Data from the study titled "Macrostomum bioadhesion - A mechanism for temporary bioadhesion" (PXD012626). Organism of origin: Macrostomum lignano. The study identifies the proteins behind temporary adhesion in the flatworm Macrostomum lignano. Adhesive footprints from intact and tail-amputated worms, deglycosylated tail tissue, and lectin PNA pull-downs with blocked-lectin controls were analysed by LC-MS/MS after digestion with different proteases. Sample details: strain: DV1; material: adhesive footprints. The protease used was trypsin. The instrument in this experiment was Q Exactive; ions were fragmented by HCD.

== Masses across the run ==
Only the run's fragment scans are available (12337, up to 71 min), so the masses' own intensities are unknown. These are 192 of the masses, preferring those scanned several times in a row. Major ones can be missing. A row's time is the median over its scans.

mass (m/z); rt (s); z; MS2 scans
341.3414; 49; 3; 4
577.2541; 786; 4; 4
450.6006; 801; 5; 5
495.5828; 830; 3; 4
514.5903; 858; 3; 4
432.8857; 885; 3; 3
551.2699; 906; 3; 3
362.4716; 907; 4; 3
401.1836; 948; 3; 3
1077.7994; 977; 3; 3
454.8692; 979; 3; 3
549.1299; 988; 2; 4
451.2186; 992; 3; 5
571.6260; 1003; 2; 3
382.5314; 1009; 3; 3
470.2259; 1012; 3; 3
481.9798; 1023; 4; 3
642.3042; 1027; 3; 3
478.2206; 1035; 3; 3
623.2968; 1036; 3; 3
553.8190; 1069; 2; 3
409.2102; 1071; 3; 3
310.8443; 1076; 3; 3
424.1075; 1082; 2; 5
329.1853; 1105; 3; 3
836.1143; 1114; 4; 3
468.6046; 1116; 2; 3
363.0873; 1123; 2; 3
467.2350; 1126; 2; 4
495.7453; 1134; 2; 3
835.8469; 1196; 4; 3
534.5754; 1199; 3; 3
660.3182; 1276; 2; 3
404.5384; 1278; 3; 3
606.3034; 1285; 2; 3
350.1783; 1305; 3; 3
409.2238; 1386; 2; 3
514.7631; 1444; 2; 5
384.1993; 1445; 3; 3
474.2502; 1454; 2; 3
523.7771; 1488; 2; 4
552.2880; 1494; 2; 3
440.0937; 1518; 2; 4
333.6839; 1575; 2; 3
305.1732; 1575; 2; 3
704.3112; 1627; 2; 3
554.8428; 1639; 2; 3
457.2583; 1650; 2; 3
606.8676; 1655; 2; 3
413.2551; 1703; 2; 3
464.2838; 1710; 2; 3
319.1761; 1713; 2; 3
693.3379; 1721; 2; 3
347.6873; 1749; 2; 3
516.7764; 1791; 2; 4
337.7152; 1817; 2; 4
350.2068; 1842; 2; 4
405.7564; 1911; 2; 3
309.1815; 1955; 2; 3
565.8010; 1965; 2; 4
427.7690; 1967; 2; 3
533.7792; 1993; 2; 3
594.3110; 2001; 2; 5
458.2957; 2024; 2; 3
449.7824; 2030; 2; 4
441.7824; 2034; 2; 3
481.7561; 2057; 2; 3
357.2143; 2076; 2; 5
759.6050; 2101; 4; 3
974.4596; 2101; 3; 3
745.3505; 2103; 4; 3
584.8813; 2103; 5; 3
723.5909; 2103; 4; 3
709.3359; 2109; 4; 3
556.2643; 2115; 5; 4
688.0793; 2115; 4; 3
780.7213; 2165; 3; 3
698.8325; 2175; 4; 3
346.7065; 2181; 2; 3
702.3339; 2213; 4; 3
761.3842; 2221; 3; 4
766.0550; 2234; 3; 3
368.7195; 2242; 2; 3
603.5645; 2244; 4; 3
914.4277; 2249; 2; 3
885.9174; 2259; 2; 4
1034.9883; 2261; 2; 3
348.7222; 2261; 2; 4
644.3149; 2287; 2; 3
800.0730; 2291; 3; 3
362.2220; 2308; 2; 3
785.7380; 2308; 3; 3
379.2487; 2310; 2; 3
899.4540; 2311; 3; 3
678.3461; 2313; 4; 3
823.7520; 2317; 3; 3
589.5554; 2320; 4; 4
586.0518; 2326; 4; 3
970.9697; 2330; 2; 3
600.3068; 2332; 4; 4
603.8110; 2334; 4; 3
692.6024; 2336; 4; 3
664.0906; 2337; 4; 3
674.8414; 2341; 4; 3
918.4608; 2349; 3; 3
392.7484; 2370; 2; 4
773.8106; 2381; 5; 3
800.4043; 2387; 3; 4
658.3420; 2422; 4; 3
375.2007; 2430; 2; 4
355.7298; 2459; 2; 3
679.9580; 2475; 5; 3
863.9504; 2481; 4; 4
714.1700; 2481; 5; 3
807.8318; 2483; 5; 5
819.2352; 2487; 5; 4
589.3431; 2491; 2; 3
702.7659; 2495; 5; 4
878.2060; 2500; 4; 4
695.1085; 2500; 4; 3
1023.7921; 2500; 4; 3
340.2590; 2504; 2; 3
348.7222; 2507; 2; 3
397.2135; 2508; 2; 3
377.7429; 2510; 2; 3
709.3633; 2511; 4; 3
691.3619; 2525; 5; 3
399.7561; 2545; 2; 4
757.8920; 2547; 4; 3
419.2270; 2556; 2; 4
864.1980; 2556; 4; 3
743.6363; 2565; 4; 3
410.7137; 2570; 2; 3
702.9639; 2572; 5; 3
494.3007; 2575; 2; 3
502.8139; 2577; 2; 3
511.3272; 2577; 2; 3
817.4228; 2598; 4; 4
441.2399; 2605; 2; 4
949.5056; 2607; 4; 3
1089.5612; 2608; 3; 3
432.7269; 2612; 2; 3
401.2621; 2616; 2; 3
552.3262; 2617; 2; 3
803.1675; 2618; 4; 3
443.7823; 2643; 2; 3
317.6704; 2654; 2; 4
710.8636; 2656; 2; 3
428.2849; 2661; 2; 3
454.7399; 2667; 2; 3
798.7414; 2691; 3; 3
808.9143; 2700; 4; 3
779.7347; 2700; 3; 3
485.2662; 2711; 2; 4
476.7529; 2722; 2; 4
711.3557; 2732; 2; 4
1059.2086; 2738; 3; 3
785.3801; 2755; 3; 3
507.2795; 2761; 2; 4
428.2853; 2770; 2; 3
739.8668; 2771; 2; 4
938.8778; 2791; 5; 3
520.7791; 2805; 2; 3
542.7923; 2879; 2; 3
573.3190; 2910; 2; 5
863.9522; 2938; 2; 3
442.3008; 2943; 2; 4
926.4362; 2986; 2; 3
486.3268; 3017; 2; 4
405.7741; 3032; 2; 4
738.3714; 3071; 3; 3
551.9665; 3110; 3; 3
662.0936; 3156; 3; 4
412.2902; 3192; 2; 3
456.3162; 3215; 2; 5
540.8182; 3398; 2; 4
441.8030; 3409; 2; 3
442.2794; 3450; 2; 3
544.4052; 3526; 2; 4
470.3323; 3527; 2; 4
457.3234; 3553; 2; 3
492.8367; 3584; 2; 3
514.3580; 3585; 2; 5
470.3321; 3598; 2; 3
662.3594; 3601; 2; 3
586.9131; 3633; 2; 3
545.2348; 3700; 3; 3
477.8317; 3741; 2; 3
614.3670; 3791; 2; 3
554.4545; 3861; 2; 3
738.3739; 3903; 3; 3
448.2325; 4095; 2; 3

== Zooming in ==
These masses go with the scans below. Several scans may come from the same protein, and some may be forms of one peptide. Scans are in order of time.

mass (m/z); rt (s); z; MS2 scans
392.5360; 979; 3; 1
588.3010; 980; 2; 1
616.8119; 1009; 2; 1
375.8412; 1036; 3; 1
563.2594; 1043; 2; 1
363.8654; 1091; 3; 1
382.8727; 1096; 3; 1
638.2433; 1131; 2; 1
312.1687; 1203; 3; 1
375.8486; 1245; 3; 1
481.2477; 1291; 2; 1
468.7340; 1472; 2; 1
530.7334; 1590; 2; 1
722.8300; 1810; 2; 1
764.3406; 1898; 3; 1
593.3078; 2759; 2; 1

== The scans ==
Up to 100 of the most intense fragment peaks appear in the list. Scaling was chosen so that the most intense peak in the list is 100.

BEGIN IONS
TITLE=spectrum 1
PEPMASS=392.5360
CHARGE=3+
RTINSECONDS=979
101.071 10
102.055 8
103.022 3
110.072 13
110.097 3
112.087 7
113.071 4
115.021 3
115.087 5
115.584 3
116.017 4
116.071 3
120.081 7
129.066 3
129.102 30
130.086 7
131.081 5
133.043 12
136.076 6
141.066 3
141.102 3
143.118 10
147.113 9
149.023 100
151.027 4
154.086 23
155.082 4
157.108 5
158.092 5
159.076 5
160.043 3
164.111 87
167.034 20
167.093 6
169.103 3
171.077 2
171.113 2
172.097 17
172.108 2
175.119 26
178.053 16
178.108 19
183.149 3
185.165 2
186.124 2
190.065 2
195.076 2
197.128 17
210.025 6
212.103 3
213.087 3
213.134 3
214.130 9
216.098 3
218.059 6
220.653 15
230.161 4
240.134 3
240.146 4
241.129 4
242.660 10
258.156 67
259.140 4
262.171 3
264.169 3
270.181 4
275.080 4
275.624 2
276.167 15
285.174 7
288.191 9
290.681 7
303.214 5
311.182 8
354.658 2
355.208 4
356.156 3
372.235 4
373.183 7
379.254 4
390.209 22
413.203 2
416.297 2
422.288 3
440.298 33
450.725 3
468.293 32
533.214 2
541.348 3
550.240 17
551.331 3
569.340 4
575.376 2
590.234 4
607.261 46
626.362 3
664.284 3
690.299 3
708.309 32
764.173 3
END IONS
Fragment ions:
m/z 175.119: y1
m/z 276.167: y2
m/z 390.209: y3
m/z 550.240: y4
m/z 275.624: y4 2+
m/z 607.261: y5
m/z 708.309: y6
m/z 354.658: y6 2+
m/z 258.156: b2
m/z 355.208: b3
m/z 178.108: b3 2+
m/z 468.293: b4
m/z 569.340: b5
m/z 285.174: b5 2+
m/z 626.362: b6
m/z 450.725: b8 2+
m/z 157.108: y1-H2O
m/z 158.092: y1-NH3
m/z 259.140: y2-NH3
m/z 373.183: y3-NH3
m/z 533.214: y4-NH3
m/z 590.234: y5-NH3
m/z 690.299: y6-H2O
m/z 240.146: b2-H2O
m/z 241.129: b2-NH3
m/z 169.103: b3-H2O 2+
m/z 551.331: b5-H2O
m/z 230.161: a2
m/z 440.298: a4
m/z 541.348: a5
m/z 112.087: immonium R-NH3
m/z 133.043: immonium C(cam)
Putative peptide: RTPITGC(cam)NTR (secure)
Protein: GON domain-containing protein (A0A1I8G1P9)

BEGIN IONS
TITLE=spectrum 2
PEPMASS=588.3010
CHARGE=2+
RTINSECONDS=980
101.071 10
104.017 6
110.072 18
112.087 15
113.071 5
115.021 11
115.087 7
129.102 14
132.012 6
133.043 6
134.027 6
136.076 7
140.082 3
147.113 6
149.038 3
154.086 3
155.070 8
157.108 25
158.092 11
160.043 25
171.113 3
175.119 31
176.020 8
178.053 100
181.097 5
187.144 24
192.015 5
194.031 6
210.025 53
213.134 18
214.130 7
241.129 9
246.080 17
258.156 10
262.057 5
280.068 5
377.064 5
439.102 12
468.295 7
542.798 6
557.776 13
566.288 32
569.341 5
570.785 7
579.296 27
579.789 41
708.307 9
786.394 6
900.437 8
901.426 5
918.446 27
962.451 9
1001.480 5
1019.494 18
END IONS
Same neutral mass as scan 1, at another charge and at about the same time. Shared peaks include scan 1's b2, b4, b5, y1 and y6.
Fragment ions:
m/z 175.119: y1
m/z 708.307: y6
m/z 918.446: y8
m/z 1019.494: y9
m/z 258.156: b2
m/z 468.295: b4
m/z 569.341: b5
m/z 786.394: b7
m/z 900.437: b8
m/z 1001.480: b9
m/z 157.108: y1-H2O
m/z 158.092: y1-NH3
m/z 901.426: y8-NH3
m/z 241.129: b2-NH3
m/z 579.296: precursor-H2O 2+
m/z 579.789: precursor-NH3 2+
m/z 112.087: immonium R-NH3
m/z 133.043: immonium C(cam)
Putative peptide: RTPITGC(cam)NTR (secure)
Protein: GON domain-containing protein (A0A1I8G1P9)

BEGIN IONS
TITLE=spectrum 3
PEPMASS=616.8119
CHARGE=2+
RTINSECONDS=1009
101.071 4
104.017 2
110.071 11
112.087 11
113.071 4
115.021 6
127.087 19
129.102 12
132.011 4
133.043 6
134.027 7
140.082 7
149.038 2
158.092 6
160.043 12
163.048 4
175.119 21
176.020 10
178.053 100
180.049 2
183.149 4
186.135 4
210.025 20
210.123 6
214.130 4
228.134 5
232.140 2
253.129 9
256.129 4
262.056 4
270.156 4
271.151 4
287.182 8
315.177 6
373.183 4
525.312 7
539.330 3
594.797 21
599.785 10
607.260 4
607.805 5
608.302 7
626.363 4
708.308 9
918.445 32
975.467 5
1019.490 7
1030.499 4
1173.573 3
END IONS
Against scan 2, the neutral mass is about 57.02 Da heavier. Recurring here: scan 2's y1, y6, y8 and y9. Moved by the same mass: scan 2's b2 to 315.177, b4 to 525.312, b5 to 626.363.
Fragment ions:
m/z 175.119: y1
m/z 607.260: y5
m/z 708.308: y6
m/z 918.445: y8
m/z 1019.490: y9
m/z 214.130: b1
m/z 315.177: b2
m/z 525.312: b4
m/z 626.363: b5
m/z 158.092: y1-NH3
m/z 373.183: y3-NH3
m/z 186.135: a1
m/z 287.182: a2
m/z 607.805: precursor-H2O 2+
m/z 608.302: precursor-NH3 2+
m/z 112.087: immonium R-NH3
m/z 133.043: immonium C(cam)
Putative peptide: (cam)-RTPITGC(cam)NTR (probable)
Protein: GON domain-containing protein (A0A1I8G1P9)

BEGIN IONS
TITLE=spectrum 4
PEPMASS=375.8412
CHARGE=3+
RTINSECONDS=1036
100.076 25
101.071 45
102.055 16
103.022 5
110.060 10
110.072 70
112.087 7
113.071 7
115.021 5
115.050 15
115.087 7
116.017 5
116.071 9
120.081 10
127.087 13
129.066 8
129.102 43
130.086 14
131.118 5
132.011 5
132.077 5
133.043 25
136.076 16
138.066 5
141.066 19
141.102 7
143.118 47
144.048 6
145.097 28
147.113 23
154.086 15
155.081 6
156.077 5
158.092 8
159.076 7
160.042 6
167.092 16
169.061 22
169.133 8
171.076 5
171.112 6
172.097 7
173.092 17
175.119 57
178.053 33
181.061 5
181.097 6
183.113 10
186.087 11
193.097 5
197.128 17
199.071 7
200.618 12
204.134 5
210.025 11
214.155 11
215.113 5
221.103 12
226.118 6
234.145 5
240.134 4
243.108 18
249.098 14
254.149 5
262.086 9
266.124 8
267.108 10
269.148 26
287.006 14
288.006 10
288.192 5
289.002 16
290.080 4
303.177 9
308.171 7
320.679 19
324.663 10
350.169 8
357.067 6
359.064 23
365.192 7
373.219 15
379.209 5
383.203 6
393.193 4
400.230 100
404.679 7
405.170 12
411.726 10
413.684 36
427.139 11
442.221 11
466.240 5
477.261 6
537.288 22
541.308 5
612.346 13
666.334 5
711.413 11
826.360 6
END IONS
Fragment ions:
m/z 175.119: y1
m/z 303.177: y2
m/z 400.230: y3
m/z 200.618: y3 2+
m/z 537.288: y4
m/z 269.148: y4 2+
m/z 666.334: y5
m/z 826.360: y6
m/z 413.684: y6 2+
m/z 158.092: y1-NH3
m/z 383.203: y3-NH3
m/z 324.663: y5-H2O 2+
m/z 404.679: y6-H2O 2+
m/z 405.170: y6-NH3 2+
m/z 169.061: b2-H2O
m/z 102.055: a1
m/z 159.076: a2
m/z 427.139: C(cam)EH internal
m/z 101.071: immonium Q
m/z 110.072: immonium H
m/z 112.087: immonium R-NH3
m/z 133.043: immonium C(cam)
Putative peptide: EGLC(cam)EHPQR (secure)
Protein: GON domain-containing protein (A0A1I8G1P9)

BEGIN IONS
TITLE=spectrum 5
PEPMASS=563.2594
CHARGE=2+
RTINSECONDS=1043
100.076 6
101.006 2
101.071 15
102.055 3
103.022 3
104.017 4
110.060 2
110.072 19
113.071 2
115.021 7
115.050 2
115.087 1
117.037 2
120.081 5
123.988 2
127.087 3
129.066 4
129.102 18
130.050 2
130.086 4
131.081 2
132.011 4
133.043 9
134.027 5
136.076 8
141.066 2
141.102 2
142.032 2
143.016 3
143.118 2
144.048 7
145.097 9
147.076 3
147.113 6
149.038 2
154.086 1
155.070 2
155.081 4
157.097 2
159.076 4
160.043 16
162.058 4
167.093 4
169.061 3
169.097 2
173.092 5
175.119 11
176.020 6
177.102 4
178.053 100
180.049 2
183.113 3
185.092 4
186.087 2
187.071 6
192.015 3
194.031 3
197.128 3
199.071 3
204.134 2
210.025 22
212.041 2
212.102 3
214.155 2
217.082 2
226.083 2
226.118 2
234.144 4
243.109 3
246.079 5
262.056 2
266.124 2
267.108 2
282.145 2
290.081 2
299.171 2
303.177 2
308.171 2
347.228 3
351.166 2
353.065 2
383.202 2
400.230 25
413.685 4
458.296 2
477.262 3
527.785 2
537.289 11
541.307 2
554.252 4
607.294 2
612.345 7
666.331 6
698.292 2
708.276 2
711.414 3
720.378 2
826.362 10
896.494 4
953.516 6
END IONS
Same neutral mass as scan 4, in a different charge state and at about the same time. Recurring here: that scan's y1, y2, y3, y4, y5, y6 and y6 2+.
Fragment ions:
m/z 175.119: y1
m/z 303.177: y2
m/z 400.230: y3
m/z 537.289: y4
m/z 666.331: y5
m/z 826.362: y6
m/z 413.685: y6 2+
m/z 187.071: b2
m/z 383.202: y3-NH3
m/z 169.061: b2-H2O
m/z 282.145: b3-H2O
m/z 708.276: b6-H2O
m/z 102.055: a1
m/z 159.076: a2
m/z 554.252: precursor-H2O 2+
m/z 101.071: immonium Q
m/z 110.072: immonium H
m/z 133.043: immonium C(cam)
Putative peptide: EGLC(cam)EHPQR (secure)
Protein: GON domain-containing protein (A0A1I8G1P9)

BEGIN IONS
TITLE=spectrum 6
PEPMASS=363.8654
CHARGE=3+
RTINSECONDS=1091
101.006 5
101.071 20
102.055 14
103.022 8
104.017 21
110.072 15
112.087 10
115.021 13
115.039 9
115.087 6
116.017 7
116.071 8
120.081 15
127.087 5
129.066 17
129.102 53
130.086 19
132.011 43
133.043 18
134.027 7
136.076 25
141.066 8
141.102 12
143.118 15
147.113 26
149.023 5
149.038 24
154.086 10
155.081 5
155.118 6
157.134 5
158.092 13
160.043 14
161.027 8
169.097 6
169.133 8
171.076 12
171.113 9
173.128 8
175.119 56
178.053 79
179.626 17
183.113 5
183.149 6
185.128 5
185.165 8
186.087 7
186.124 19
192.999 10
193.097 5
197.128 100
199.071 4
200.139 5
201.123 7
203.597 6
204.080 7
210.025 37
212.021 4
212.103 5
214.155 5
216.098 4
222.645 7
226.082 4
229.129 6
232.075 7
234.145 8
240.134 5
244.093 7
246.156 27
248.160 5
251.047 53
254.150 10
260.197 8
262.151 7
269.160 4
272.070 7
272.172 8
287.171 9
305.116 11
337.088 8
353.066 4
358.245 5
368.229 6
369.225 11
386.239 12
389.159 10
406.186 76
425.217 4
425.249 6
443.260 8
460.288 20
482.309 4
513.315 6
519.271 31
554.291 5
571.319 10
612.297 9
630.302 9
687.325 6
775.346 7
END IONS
Fragment ions:
m/z 175.119: y1
m/z 246.156: y2
m/z 406.186: y3
m/z 203.597: y3 2+
m/z 519.271: y4
m/z 186.124: b2
m/z 287.171: b3
m/z 386.239: b4
m/z 443.260: b5
m/z 571.319: b6
m/z 158.092: y1-NH3
m/z 229.129: y2-NH3
m/z 389.159: y3-NH3
m/z 630.302: y5-NH3
m/z 687.325: y6-NH3
m/z 169.097: b2-NH3
m/z 269.160: b3-H2O
m/z 368.229: b4-H2O
m/z 425.249: b5-H2O
m/z 554.291: b6-NH3
m/z 358.245: a4
m/z 101.071: immonium Q
m/z 112.087: immonium R-NH3
m/z 133.043: immonium C(cam)
Putative peptide: KGTVGQIC(cam)AR (secure)
Protein: GON domain-containing protein (A0A1I8G1P9)

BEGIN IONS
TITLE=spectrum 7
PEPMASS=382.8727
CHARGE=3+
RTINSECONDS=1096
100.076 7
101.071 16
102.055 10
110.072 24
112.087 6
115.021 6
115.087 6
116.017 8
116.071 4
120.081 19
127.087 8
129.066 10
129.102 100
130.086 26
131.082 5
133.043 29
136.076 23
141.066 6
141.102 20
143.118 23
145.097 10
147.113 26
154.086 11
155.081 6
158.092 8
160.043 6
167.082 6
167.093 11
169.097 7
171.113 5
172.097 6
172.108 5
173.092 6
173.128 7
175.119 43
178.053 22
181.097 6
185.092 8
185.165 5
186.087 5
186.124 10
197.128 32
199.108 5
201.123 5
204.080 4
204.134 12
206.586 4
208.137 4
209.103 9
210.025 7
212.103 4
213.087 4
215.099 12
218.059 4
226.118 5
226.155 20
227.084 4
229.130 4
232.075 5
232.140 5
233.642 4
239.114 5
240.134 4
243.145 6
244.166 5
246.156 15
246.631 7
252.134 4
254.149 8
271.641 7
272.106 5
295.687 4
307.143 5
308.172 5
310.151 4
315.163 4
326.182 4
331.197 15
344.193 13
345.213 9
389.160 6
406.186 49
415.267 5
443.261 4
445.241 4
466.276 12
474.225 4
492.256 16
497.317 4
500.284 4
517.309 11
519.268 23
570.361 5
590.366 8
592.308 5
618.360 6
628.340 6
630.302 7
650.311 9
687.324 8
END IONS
Compared with scan 6, this peptide measures about 57.02 Da heavier. Recurring here: that scan's y1, y2, y3 and y4. Moved by the same mass: scan 6's b2 to 243.145, b3 to 344.193, b4 to 443.261, b5 to 500.284, b6 to 628.340.
Fragment ions:
m/z 175.119: y1
m/z 246.156: y2
m/z 406.186: y3
m/z 519.268: y4
m/z 186.124: b1
m/z 243.145: b2
m/z 344.193: b3
m/z 443.261: b4
m/z 500.284: b5
m/z 628.340: b6
m/z 158.092: y1-NH3
m/z 229.130: y2-NH3
m/z 389.160: y3-NH3
m/z 630.302: y5-NH3
m/z 687.324: y6-NH3
m/z 226.118: b2-NH3
m/z 326.182: b3-H2O
m/z 415.267: a4
m/z 101.071: immonium Q
m/z 112.087: immonium R-NH3
m/z 133.043: immonium C(cam)
Putative peptide: (cam)-KGTVGQIC(cam)AR (favoured)
Protein: GON domain-containing protein (A0A1I8G1P9), if the peptide is right

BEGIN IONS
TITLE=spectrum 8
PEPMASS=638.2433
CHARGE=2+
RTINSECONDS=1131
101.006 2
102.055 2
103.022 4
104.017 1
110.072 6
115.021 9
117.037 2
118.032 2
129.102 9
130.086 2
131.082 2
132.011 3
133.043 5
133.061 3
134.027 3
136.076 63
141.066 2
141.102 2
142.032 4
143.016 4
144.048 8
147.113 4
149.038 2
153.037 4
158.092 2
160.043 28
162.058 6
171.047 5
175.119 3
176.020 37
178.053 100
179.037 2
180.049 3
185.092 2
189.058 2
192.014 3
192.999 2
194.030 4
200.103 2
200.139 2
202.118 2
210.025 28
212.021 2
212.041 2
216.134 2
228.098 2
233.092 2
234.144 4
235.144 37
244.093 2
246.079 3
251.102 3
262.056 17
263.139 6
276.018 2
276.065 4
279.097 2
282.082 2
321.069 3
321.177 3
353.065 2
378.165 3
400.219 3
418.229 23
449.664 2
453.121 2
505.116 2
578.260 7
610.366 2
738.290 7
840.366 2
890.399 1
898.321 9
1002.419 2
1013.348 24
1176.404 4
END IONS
Fragment ions:
m/z 147.113: y1
m/z 234.144: y2
m/z 321.177: y3
m/z 418.229: y4
m/z 578.260: y5
m/z 738.290: y6
m/z 898.321: y7
m/z 449.664: y7 2+
m/z 1013.348: y8
m/z 1176.404: y9
m/z 263.139: b2
m/z 378.165: b3
m/z 129.102: y1-H2O
m/z 130.086: y1-NH3
m/z 216.134: y2-H2O
m/z 400.219: y4-H2O
m/z 235.144: a2
m/z 133.043: immonium C(cam)
m/z 136.076: immonium Y
Putative peptide: VYDC(cam)C(cam)C(cam)PSSK (secure)
Protein: GON domain-containing protein (A0A1I8G1P9)

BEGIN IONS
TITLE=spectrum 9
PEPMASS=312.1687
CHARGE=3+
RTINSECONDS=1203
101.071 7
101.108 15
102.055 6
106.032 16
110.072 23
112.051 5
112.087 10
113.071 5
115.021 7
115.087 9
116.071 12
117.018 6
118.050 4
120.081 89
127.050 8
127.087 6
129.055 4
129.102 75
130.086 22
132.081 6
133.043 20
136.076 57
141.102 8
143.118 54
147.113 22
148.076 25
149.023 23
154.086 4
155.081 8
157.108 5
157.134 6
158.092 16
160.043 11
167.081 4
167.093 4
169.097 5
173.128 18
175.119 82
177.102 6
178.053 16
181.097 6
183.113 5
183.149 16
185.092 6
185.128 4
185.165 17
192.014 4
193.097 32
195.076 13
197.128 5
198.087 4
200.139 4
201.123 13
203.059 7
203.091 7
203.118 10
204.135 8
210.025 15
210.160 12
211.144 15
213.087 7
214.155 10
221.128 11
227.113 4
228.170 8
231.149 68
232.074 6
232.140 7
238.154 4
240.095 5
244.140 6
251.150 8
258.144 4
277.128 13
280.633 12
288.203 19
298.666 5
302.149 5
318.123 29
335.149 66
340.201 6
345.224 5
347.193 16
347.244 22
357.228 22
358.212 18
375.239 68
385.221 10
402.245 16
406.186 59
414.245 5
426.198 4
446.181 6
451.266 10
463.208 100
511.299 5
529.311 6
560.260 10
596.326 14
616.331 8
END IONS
Fragment ions:
m/z 175.119: y1
m/z 335.149: y2
m/z 406.186: y3
m/z 463.208: y4
m/z 560.260: y5
m/z 280.633: y5 2+
m/z 228.170: b2
m/z 375.239: b3
m/z 529.311: b5
m/z 157.108: y1-H2O
m/z 158.092: y1-NH3
m/z 318.123: y2-NH3
m/z 446.181: y4-NH3
m/z 210.160: b2-H2O
m/z 211.144: b2-NH3
m/z 357.228: b3-H2O
m/z 358.212: b3-NH3
m/z 511.299: b5-H2O
m/z 101.108: a1
m/z 347.244: a3
m/z 127.087: PG-CO internal
m/z 155.081: PG internal
m/z 232.074: AC(cam) internal
m/z 302.149: FPG internal
m/z 112.087: immonium R-NH3
m/z 120.081: immonium F
m/z 133.043: immonium C(cam)
Putative peptide: KVFPGAC(cam)R (secure)
Protein: GON domain-containing protein (A0A1I8G1P9)

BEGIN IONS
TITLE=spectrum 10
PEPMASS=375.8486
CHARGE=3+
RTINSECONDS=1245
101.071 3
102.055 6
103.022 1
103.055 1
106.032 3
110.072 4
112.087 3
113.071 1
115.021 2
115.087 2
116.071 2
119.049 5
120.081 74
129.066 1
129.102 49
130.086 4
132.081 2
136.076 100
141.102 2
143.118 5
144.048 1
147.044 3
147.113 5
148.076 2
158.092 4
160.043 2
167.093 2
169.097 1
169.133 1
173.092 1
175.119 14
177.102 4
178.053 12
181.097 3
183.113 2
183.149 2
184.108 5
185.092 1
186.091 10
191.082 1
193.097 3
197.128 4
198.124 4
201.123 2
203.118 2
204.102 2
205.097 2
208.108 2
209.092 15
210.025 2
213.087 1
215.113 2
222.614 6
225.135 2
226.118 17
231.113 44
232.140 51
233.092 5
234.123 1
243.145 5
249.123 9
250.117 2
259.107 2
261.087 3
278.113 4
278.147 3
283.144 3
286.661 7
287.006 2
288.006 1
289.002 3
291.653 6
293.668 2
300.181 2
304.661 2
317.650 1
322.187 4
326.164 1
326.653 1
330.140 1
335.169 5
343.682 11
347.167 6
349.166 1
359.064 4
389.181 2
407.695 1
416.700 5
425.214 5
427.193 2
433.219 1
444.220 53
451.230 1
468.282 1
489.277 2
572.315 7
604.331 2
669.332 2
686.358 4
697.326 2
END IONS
Fragment ions:
m/z 175.119: y1
m/z 232.140: y2
m/z 347.167: y3
m/z 444.220: y4
m/z 222.614: y4 2+
m/z 572.315: y5
m/z 286.661: y5 2+
m/z 686.358: y6
m/z 343.682: y6 2+
m/z 425.214: y7 2+
m/z 158.092: y1-NH3
m/z 215.113: y2-NH3
m/z 330.140: y3-NH3
m/z 427.193: y4-NH3
m/z 278.147: y5-NH3 2+
m/z 669.332: y6-NH3
m/z 335.169: y6-NH3 2+
m/z 416.700: y7-NH3 2+
m/z 259.107: b2-H2O
m/z 102.055: a1
m/z 249.123: a2
m/z 185.092: PD-CO internal
m/z 213.087: PD internal
m/z 243.145: NK internal
m/z 250.117: YN-CO internal
m/z 278.113: YN internal
m/z 112.087: immonium R-NH3
m/z 120.081: immonium F
m/z 136.076: immonium Y
Putative peptide: EFYNKPDGR (secure)
Protein: GON domain-containing protein (A0A1I8G1P9)

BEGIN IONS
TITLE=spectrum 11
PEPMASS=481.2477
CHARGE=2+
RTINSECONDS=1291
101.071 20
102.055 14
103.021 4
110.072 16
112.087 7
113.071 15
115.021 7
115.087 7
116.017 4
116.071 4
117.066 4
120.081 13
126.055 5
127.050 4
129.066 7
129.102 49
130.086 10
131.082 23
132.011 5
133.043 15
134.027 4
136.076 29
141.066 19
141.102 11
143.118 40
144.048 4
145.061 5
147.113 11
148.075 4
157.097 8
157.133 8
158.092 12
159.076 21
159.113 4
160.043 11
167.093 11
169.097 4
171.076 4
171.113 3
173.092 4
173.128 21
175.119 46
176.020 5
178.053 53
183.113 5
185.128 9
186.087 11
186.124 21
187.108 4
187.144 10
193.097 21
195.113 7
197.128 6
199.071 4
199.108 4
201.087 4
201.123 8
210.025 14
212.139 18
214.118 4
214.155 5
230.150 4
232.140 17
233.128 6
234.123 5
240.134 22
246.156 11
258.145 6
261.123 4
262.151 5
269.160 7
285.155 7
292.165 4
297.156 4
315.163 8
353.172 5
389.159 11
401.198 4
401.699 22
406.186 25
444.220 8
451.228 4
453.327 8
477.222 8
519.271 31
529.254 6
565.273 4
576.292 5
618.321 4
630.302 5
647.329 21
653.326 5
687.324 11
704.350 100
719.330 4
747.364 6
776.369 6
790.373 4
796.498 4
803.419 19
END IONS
Against scan 6, this peptide measures about 128.09 Da lighter. Recurring here: that scan's y1, y2, y3 and y4. Moved by the same mass: scan 6's b3 to 159.076 (b2 here), b4 to 258.145 (b3 here), b5 to 315.163 (b4 here).
Fragment ions:
m/z 175.119: y1
m/z 246.156: y2
m/z 406.186: y3
m/z 519.271: y4
m/z 647.329: y5
m/z 704.350: y6
m/z 803.419: y7
m/z 159.076: b2
m/z 258.145: b3
m/z 315.163: b4
m/z 158.092: y1-NH3
m/z 389.159: y3-NH3
m/z 630.302: y5-NH3
m/z 687.324: y6-NH3
m/z 444.220: y8-NH3 2+
m/z 141.066: b2-H2O
m/z 240.134: b3-H2O
m/z 297.156: b4-H2O
m/z 131.082: a2
m/z 230.150: a3
m/z 285.155: VGQ internal
m/z 101.071: immonium Q
m/z 112.087: immonium R-NH3
m/z 133.043: immonium C(cam)
Putative peptide: GTVGQIC(cam)AR (secure)
Protein: GON domain-containing protein (A0A1I8G1P9)

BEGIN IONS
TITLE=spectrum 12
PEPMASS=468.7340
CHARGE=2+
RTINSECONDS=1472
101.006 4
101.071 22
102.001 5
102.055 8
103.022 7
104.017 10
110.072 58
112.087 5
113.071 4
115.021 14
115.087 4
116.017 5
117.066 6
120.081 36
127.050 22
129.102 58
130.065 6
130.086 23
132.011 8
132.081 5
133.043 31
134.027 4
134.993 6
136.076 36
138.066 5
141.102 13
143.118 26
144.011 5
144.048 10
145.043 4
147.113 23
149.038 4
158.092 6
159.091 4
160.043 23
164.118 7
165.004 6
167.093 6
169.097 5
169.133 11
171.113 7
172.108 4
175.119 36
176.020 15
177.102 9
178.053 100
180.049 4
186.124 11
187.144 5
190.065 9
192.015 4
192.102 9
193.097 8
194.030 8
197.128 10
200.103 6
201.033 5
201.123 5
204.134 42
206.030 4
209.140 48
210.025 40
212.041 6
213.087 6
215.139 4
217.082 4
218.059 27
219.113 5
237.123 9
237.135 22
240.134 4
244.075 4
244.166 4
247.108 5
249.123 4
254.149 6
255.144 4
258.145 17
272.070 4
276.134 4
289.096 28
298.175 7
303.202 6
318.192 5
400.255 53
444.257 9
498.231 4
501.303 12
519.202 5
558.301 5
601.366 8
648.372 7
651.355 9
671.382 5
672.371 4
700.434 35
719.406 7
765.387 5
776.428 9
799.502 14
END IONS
Fragment ions:
m/z 147.113: y1
m/z 204.134: y2
m/z 303.202: y3
m/z 400.255: y4
m/z 501.303: y5
m/z 648.372: y6
m/z 719.406: y7
m/z 776.428: y8
m/z 218.059: b2
m/z 289.096: b3
m/z 129.102: y1-H2O
m/z 130.086: y1-NH3
m/z 186.124: y2-H2O
m/z 519.202: b5-H2O
m/z 133.043: a1
m/z 190.065: a2
m/z 254.149: PVG internal
m/z 276.134: GAF internal
m/z 298.175: TPV internal
m/z 120.081: immonium F
Putative peptide: C(cam)GAFTPVGK (secure)
Protein: GON domain-containing protein (A0A1I8G1P9)

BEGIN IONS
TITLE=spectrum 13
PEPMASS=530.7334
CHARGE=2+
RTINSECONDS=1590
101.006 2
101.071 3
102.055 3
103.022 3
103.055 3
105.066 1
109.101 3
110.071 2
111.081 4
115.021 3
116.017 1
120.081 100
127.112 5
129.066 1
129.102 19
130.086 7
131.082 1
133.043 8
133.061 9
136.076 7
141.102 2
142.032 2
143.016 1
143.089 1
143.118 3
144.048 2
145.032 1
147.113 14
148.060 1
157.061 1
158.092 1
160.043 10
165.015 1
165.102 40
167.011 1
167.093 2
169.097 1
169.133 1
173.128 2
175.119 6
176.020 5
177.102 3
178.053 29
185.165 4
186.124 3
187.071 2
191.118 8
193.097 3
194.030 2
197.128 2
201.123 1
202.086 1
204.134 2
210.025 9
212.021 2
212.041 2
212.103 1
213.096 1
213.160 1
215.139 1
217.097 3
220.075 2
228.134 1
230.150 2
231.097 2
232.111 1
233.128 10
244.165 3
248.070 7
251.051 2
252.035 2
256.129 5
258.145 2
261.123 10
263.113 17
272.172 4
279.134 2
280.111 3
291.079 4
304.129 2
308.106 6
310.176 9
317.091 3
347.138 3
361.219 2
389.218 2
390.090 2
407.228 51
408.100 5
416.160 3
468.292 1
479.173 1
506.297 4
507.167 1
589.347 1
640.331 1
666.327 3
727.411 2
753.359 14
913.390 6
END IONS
Fragment ions:
m/z 147.113: y1
m/z 310.176: y2
m/z 407.228: y3
m/z 506.297: y4
m/z 666.327: y5
m/z 753.359: y6
m/z 913.390: y7
m/z 308.106: b2
m/z 129.102: y1-H2O
m/z 130.086: y1-NH3
m/z 389.218: y3-H2O
m/z 280.111: a2
m/z 347.138: SC(cam)V internal
m/z 390.090: C(cam)SC(cam)-H2O internal
m/z 408.100: C(cam)SC(cam) internal
m/z 507.167: C(cam)SC(cam)V internal
m/z 120.081: immonium F
m/z 133.043: immonium C(cam)
m/z 136.076: immonium Y
Putative peptide: FC(cam)SC(cam)VPYK (secure)
Protein: GON domain-containing protein (A0A1I8G1P9)

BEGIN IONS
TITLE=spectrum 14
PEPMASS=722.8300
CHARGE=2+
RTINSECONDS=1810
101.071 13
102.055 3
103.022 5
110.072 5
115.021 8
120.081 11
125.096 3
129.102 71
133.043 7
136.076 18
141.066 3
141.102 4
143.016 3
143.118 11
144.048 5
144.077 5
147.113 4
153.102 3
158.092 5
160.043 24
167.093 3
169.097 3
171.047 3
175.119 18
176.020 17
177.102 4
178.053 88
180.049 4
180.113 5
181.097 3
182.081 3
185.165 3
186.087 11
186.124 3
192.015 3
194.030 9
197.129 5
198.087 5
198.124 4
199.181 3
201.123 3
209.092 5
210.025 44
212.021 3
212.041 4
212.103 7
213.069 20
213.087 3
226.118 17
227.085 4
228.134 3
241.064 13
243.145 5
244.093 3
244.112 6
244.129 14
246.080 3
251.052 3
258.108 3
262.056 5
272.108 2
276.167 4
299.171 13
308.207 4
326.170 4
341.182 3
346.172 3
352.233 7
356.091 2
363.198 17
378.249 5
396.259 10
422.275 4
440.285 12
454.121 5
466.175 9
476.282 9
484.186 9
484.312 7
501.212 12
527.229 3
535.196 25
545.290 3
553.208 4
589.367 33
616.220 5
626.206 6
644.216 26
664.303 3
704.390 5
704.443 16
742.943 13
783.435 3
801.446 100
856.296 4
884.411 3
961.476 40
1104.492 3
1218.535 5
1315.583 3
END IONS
Fragment ions:
m/z 175.119: y1
m/z 276.167: y2
m/z 363.198: y3
m/z 476.282: y4
m/z 589.367: y5
m/z 704.390: y6
m/z 801.446: y7
m/z 961.476: y8
m/z 545.290: y9 2+
m/z 241.064: b2
m/z 356.091: b3
m/z 484.186: b4
m/z 644.216: b5
m/z 856.296: b7
m/z 158.092: y1-NH3
m/z 346.172: y3-NH3
m/z 783.435: y7-H2O
m/z 466.175: b4-H2O
m/z 626.206: b5-H2O
m/z 213.069: a2
m/z 616.220: a5
m/z 326.170: PDL internal
m/z 341.182: PDK internal
m/z 501.212: PDKC(cam) internal
m/z 133.043: immonium C(cam)
Putative peptide: C(pyrocam)PDKC(cam)PDLISTR (favoured)
Protein: GON domain-containing protein (A0A1I8G1P9), if the peptide is right

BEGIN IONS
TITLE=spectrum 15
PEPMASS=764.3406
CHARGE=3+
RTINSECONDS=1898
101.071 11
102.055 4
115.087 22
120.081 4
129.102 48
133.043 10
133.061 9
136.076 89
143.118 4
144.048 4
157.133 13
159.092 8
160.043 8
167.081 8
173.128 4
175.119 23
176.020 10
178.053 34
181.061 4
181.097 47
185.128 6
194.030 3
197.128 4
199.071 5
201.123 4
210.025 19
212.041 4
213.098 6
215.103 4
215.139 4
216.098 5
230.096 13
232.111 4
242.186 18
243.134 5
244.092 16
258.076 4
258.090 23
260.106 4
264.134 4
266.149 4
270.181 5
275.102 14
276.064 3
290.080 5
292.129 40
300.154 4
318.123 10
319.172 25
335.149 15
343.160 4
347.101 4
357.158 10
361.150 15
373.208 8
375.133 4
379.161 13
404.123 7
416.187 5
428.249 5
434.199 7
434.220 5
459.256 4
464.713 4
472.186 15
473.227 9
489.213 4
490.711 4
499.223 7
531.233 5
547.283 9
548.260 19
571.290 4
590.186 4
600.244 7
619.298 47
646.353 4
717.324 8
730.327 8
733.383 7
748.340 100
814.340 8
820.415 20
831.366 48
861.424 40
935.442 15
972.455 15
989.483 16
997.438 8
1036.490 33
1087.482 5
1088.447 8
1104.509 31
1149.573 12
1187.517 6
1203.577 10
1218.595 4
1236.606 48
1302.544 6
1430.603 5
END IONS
Fragment ions:
m/z 175.119: y1
m/z 335.149: y2
m/z 434.220: y3
m/z 548.260: y4
m/z 619.298: y5
m/z 748.340: y6
m/z 861.424: y7
m/z 989.483: y8
m/z 1104.509: y9
m/z 1203.577: y10
m/z 242.186: b2
m/z 428.249: b4
m/z 717.324: b6
m/z 831.366: b7
m/z 416.187: b7 2+
m/z 464.713: b8 2+
m/z 1088.447: b9
m/z 1187.517: b10
m/z 1302.544: b11
m/z 1430.603: b12
m/z 318.123: y2-NH3
m/z 531.233: y4-NH3
m/z 730.327: y6-H2O
m/z 972.455: y8-NH3
m/z 1087.482: y9-NH3
m/z 814.340: b7-NH3
m/z 343.160: VDQ internal
m/z 347.101: ADC(cam) internal
m/z 357.158: PC(cam)V internal
m/z 375.133: C(cam)VD internal
m/z 404.123: C(cam)EN internal
m/z 472.186: PC(cam)VD internal
m/z 600.244: PC(cam)VDQ internal
m/z 101.071: immonium Q
m/z 102.055: immonium E
m/z 133.043: immonium C(cam)
Putative peptide: LKADC(cam)ENPC(cam)VDQIEANVC(cam)R (probable)
Protein: GON domain-containing protein (A0A1I8G1P9)
Probably mixed in: YQSLTDSSVLDSGR, charge 2, m/z 764.37; its peaks: b2 292.129, y3 319.172, b3 379.161, y4 434.199, y5 547.283, y6 646.353, y7 733.383, y8 820.415, y9 935.442, y10 1036.490, y11 1149.573, y12 1236.606

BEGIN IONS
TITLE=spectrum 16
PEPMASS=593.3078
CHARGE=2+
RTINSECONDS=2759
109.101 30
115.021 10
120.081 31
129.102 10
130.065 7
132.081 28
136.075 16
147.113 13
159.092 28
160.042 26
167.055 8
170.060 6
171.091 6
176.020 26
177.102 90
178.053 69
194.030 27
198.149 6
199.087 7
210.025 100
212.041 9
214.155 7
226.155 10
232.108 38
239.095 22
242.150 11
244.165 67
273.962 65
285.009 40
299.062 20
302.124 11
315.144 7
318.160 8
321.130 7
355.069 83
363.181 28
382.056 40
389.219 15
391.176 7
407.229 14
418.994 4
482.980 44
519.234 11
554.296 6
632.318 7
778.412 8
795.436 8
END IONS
Fragment ions:
m/z 147.113: y1
m/z 244.165: y2
m/z 407.229: y3
m/z 554.296: y4
m/z 795.436: y6
m/z 391.176: b2
m/z 519.234: b3
m/z 632.318: b4
m/z 129.102: y1-H2O
m/z 226.155: y2-H2O
m/z 389.219: y3-H2O
m/z 778.412: y6-NH3
m/z 177.102: a1
m/z 363.181: a2
m/z 120.081: immonium F
m/z 136.075: immonium Y
m/z 159.092: immonium W
Putative peptide: (cam)-FWQIFYPK (favoured)
Protein: GON domain-containing protein (A0A1I8G1P9), if the peptide is right

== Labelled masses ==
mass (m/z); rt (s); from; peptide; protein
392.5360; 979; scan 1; RTPITGC(cam)NTR; GON domain-containing protein (A0A1I8G1P9)
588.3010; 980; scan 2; RTPITGC(cam)NTR; GON domain-containing protein (A0A1I8G1P9)
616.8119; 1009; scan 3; (cam)-RTPITGC(cam)NTR; GON domain-containing protein (A0A1I8G1P9)
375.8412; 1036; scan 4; EGLC(cam)EHPQR; GON domain-containing protein (A0A1I8G1P9)
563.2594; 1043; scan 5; EGLC(cam)EHPQR; GON domain-containing protein (A0A1I8G1P9)
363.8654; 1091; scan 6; KGTVGQIC(cam)AR; GON domain-containing protein (A0A1I8G1P9)
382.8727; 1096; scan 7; (cam)-KGTVGQIC(cam)AR (uncertain); GON domain-containing protein (A0A1I8G1P9), if the peptide is right
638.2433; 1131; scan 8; VYDC(cam)C(cam)C(cam)PSSK; GON domain-containing protein (A0A1I8G1P9)
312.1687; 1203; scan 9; KVFPGAC(cam)R; GON domain-containing protein (A0A1I8G1P9)
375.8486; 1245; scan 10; EFYNKPDGR; GON domain-containing protein (A0A1I8G1P9)
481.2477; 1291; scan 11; GTVGQIC(cam)AR; GON domain-containing protein (A0A1I8G1P9)
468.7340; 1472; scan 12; C(cam)GAFTPVGK; GON domain-containing protein (A0A1I8G1P9)
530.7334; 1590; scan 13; FC(cam)SC(cam)VPYK; GON domain-containing protein (A0A1I8G1P9)
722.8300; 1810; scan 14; C(pyrocam)PDKC(cam)PDLISTR (uncertain); GON domain-containing protein (A0A1I8G1P9), if the peptide is right
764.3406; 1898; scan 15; LKADC(cam)ENPC(cam)VDQIEANVC(cam)R; GON domain-containing protein (A0A1I8G1P9)
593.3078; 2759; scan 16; (cam)-FWQIFYPK (uncertain); GON domain-containing protein (A0A1I8G1P9), if the peptide is right

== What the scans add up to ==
- Scans 1, 2, 3, 4, 5, 6, 8, 9, 10, 11, 12, 13 and 15: 10 peptides of GON domain-containing protein (A0A1I8G1P9). These scans cover residues 2927-2936, 3074-3083, 3134-3141, 3304-3311, 3379-3397, 3507-3515, 3535-3543 and 3553-3571 of its 4800 residues. Scans 7, 14 and 16 may belong here too.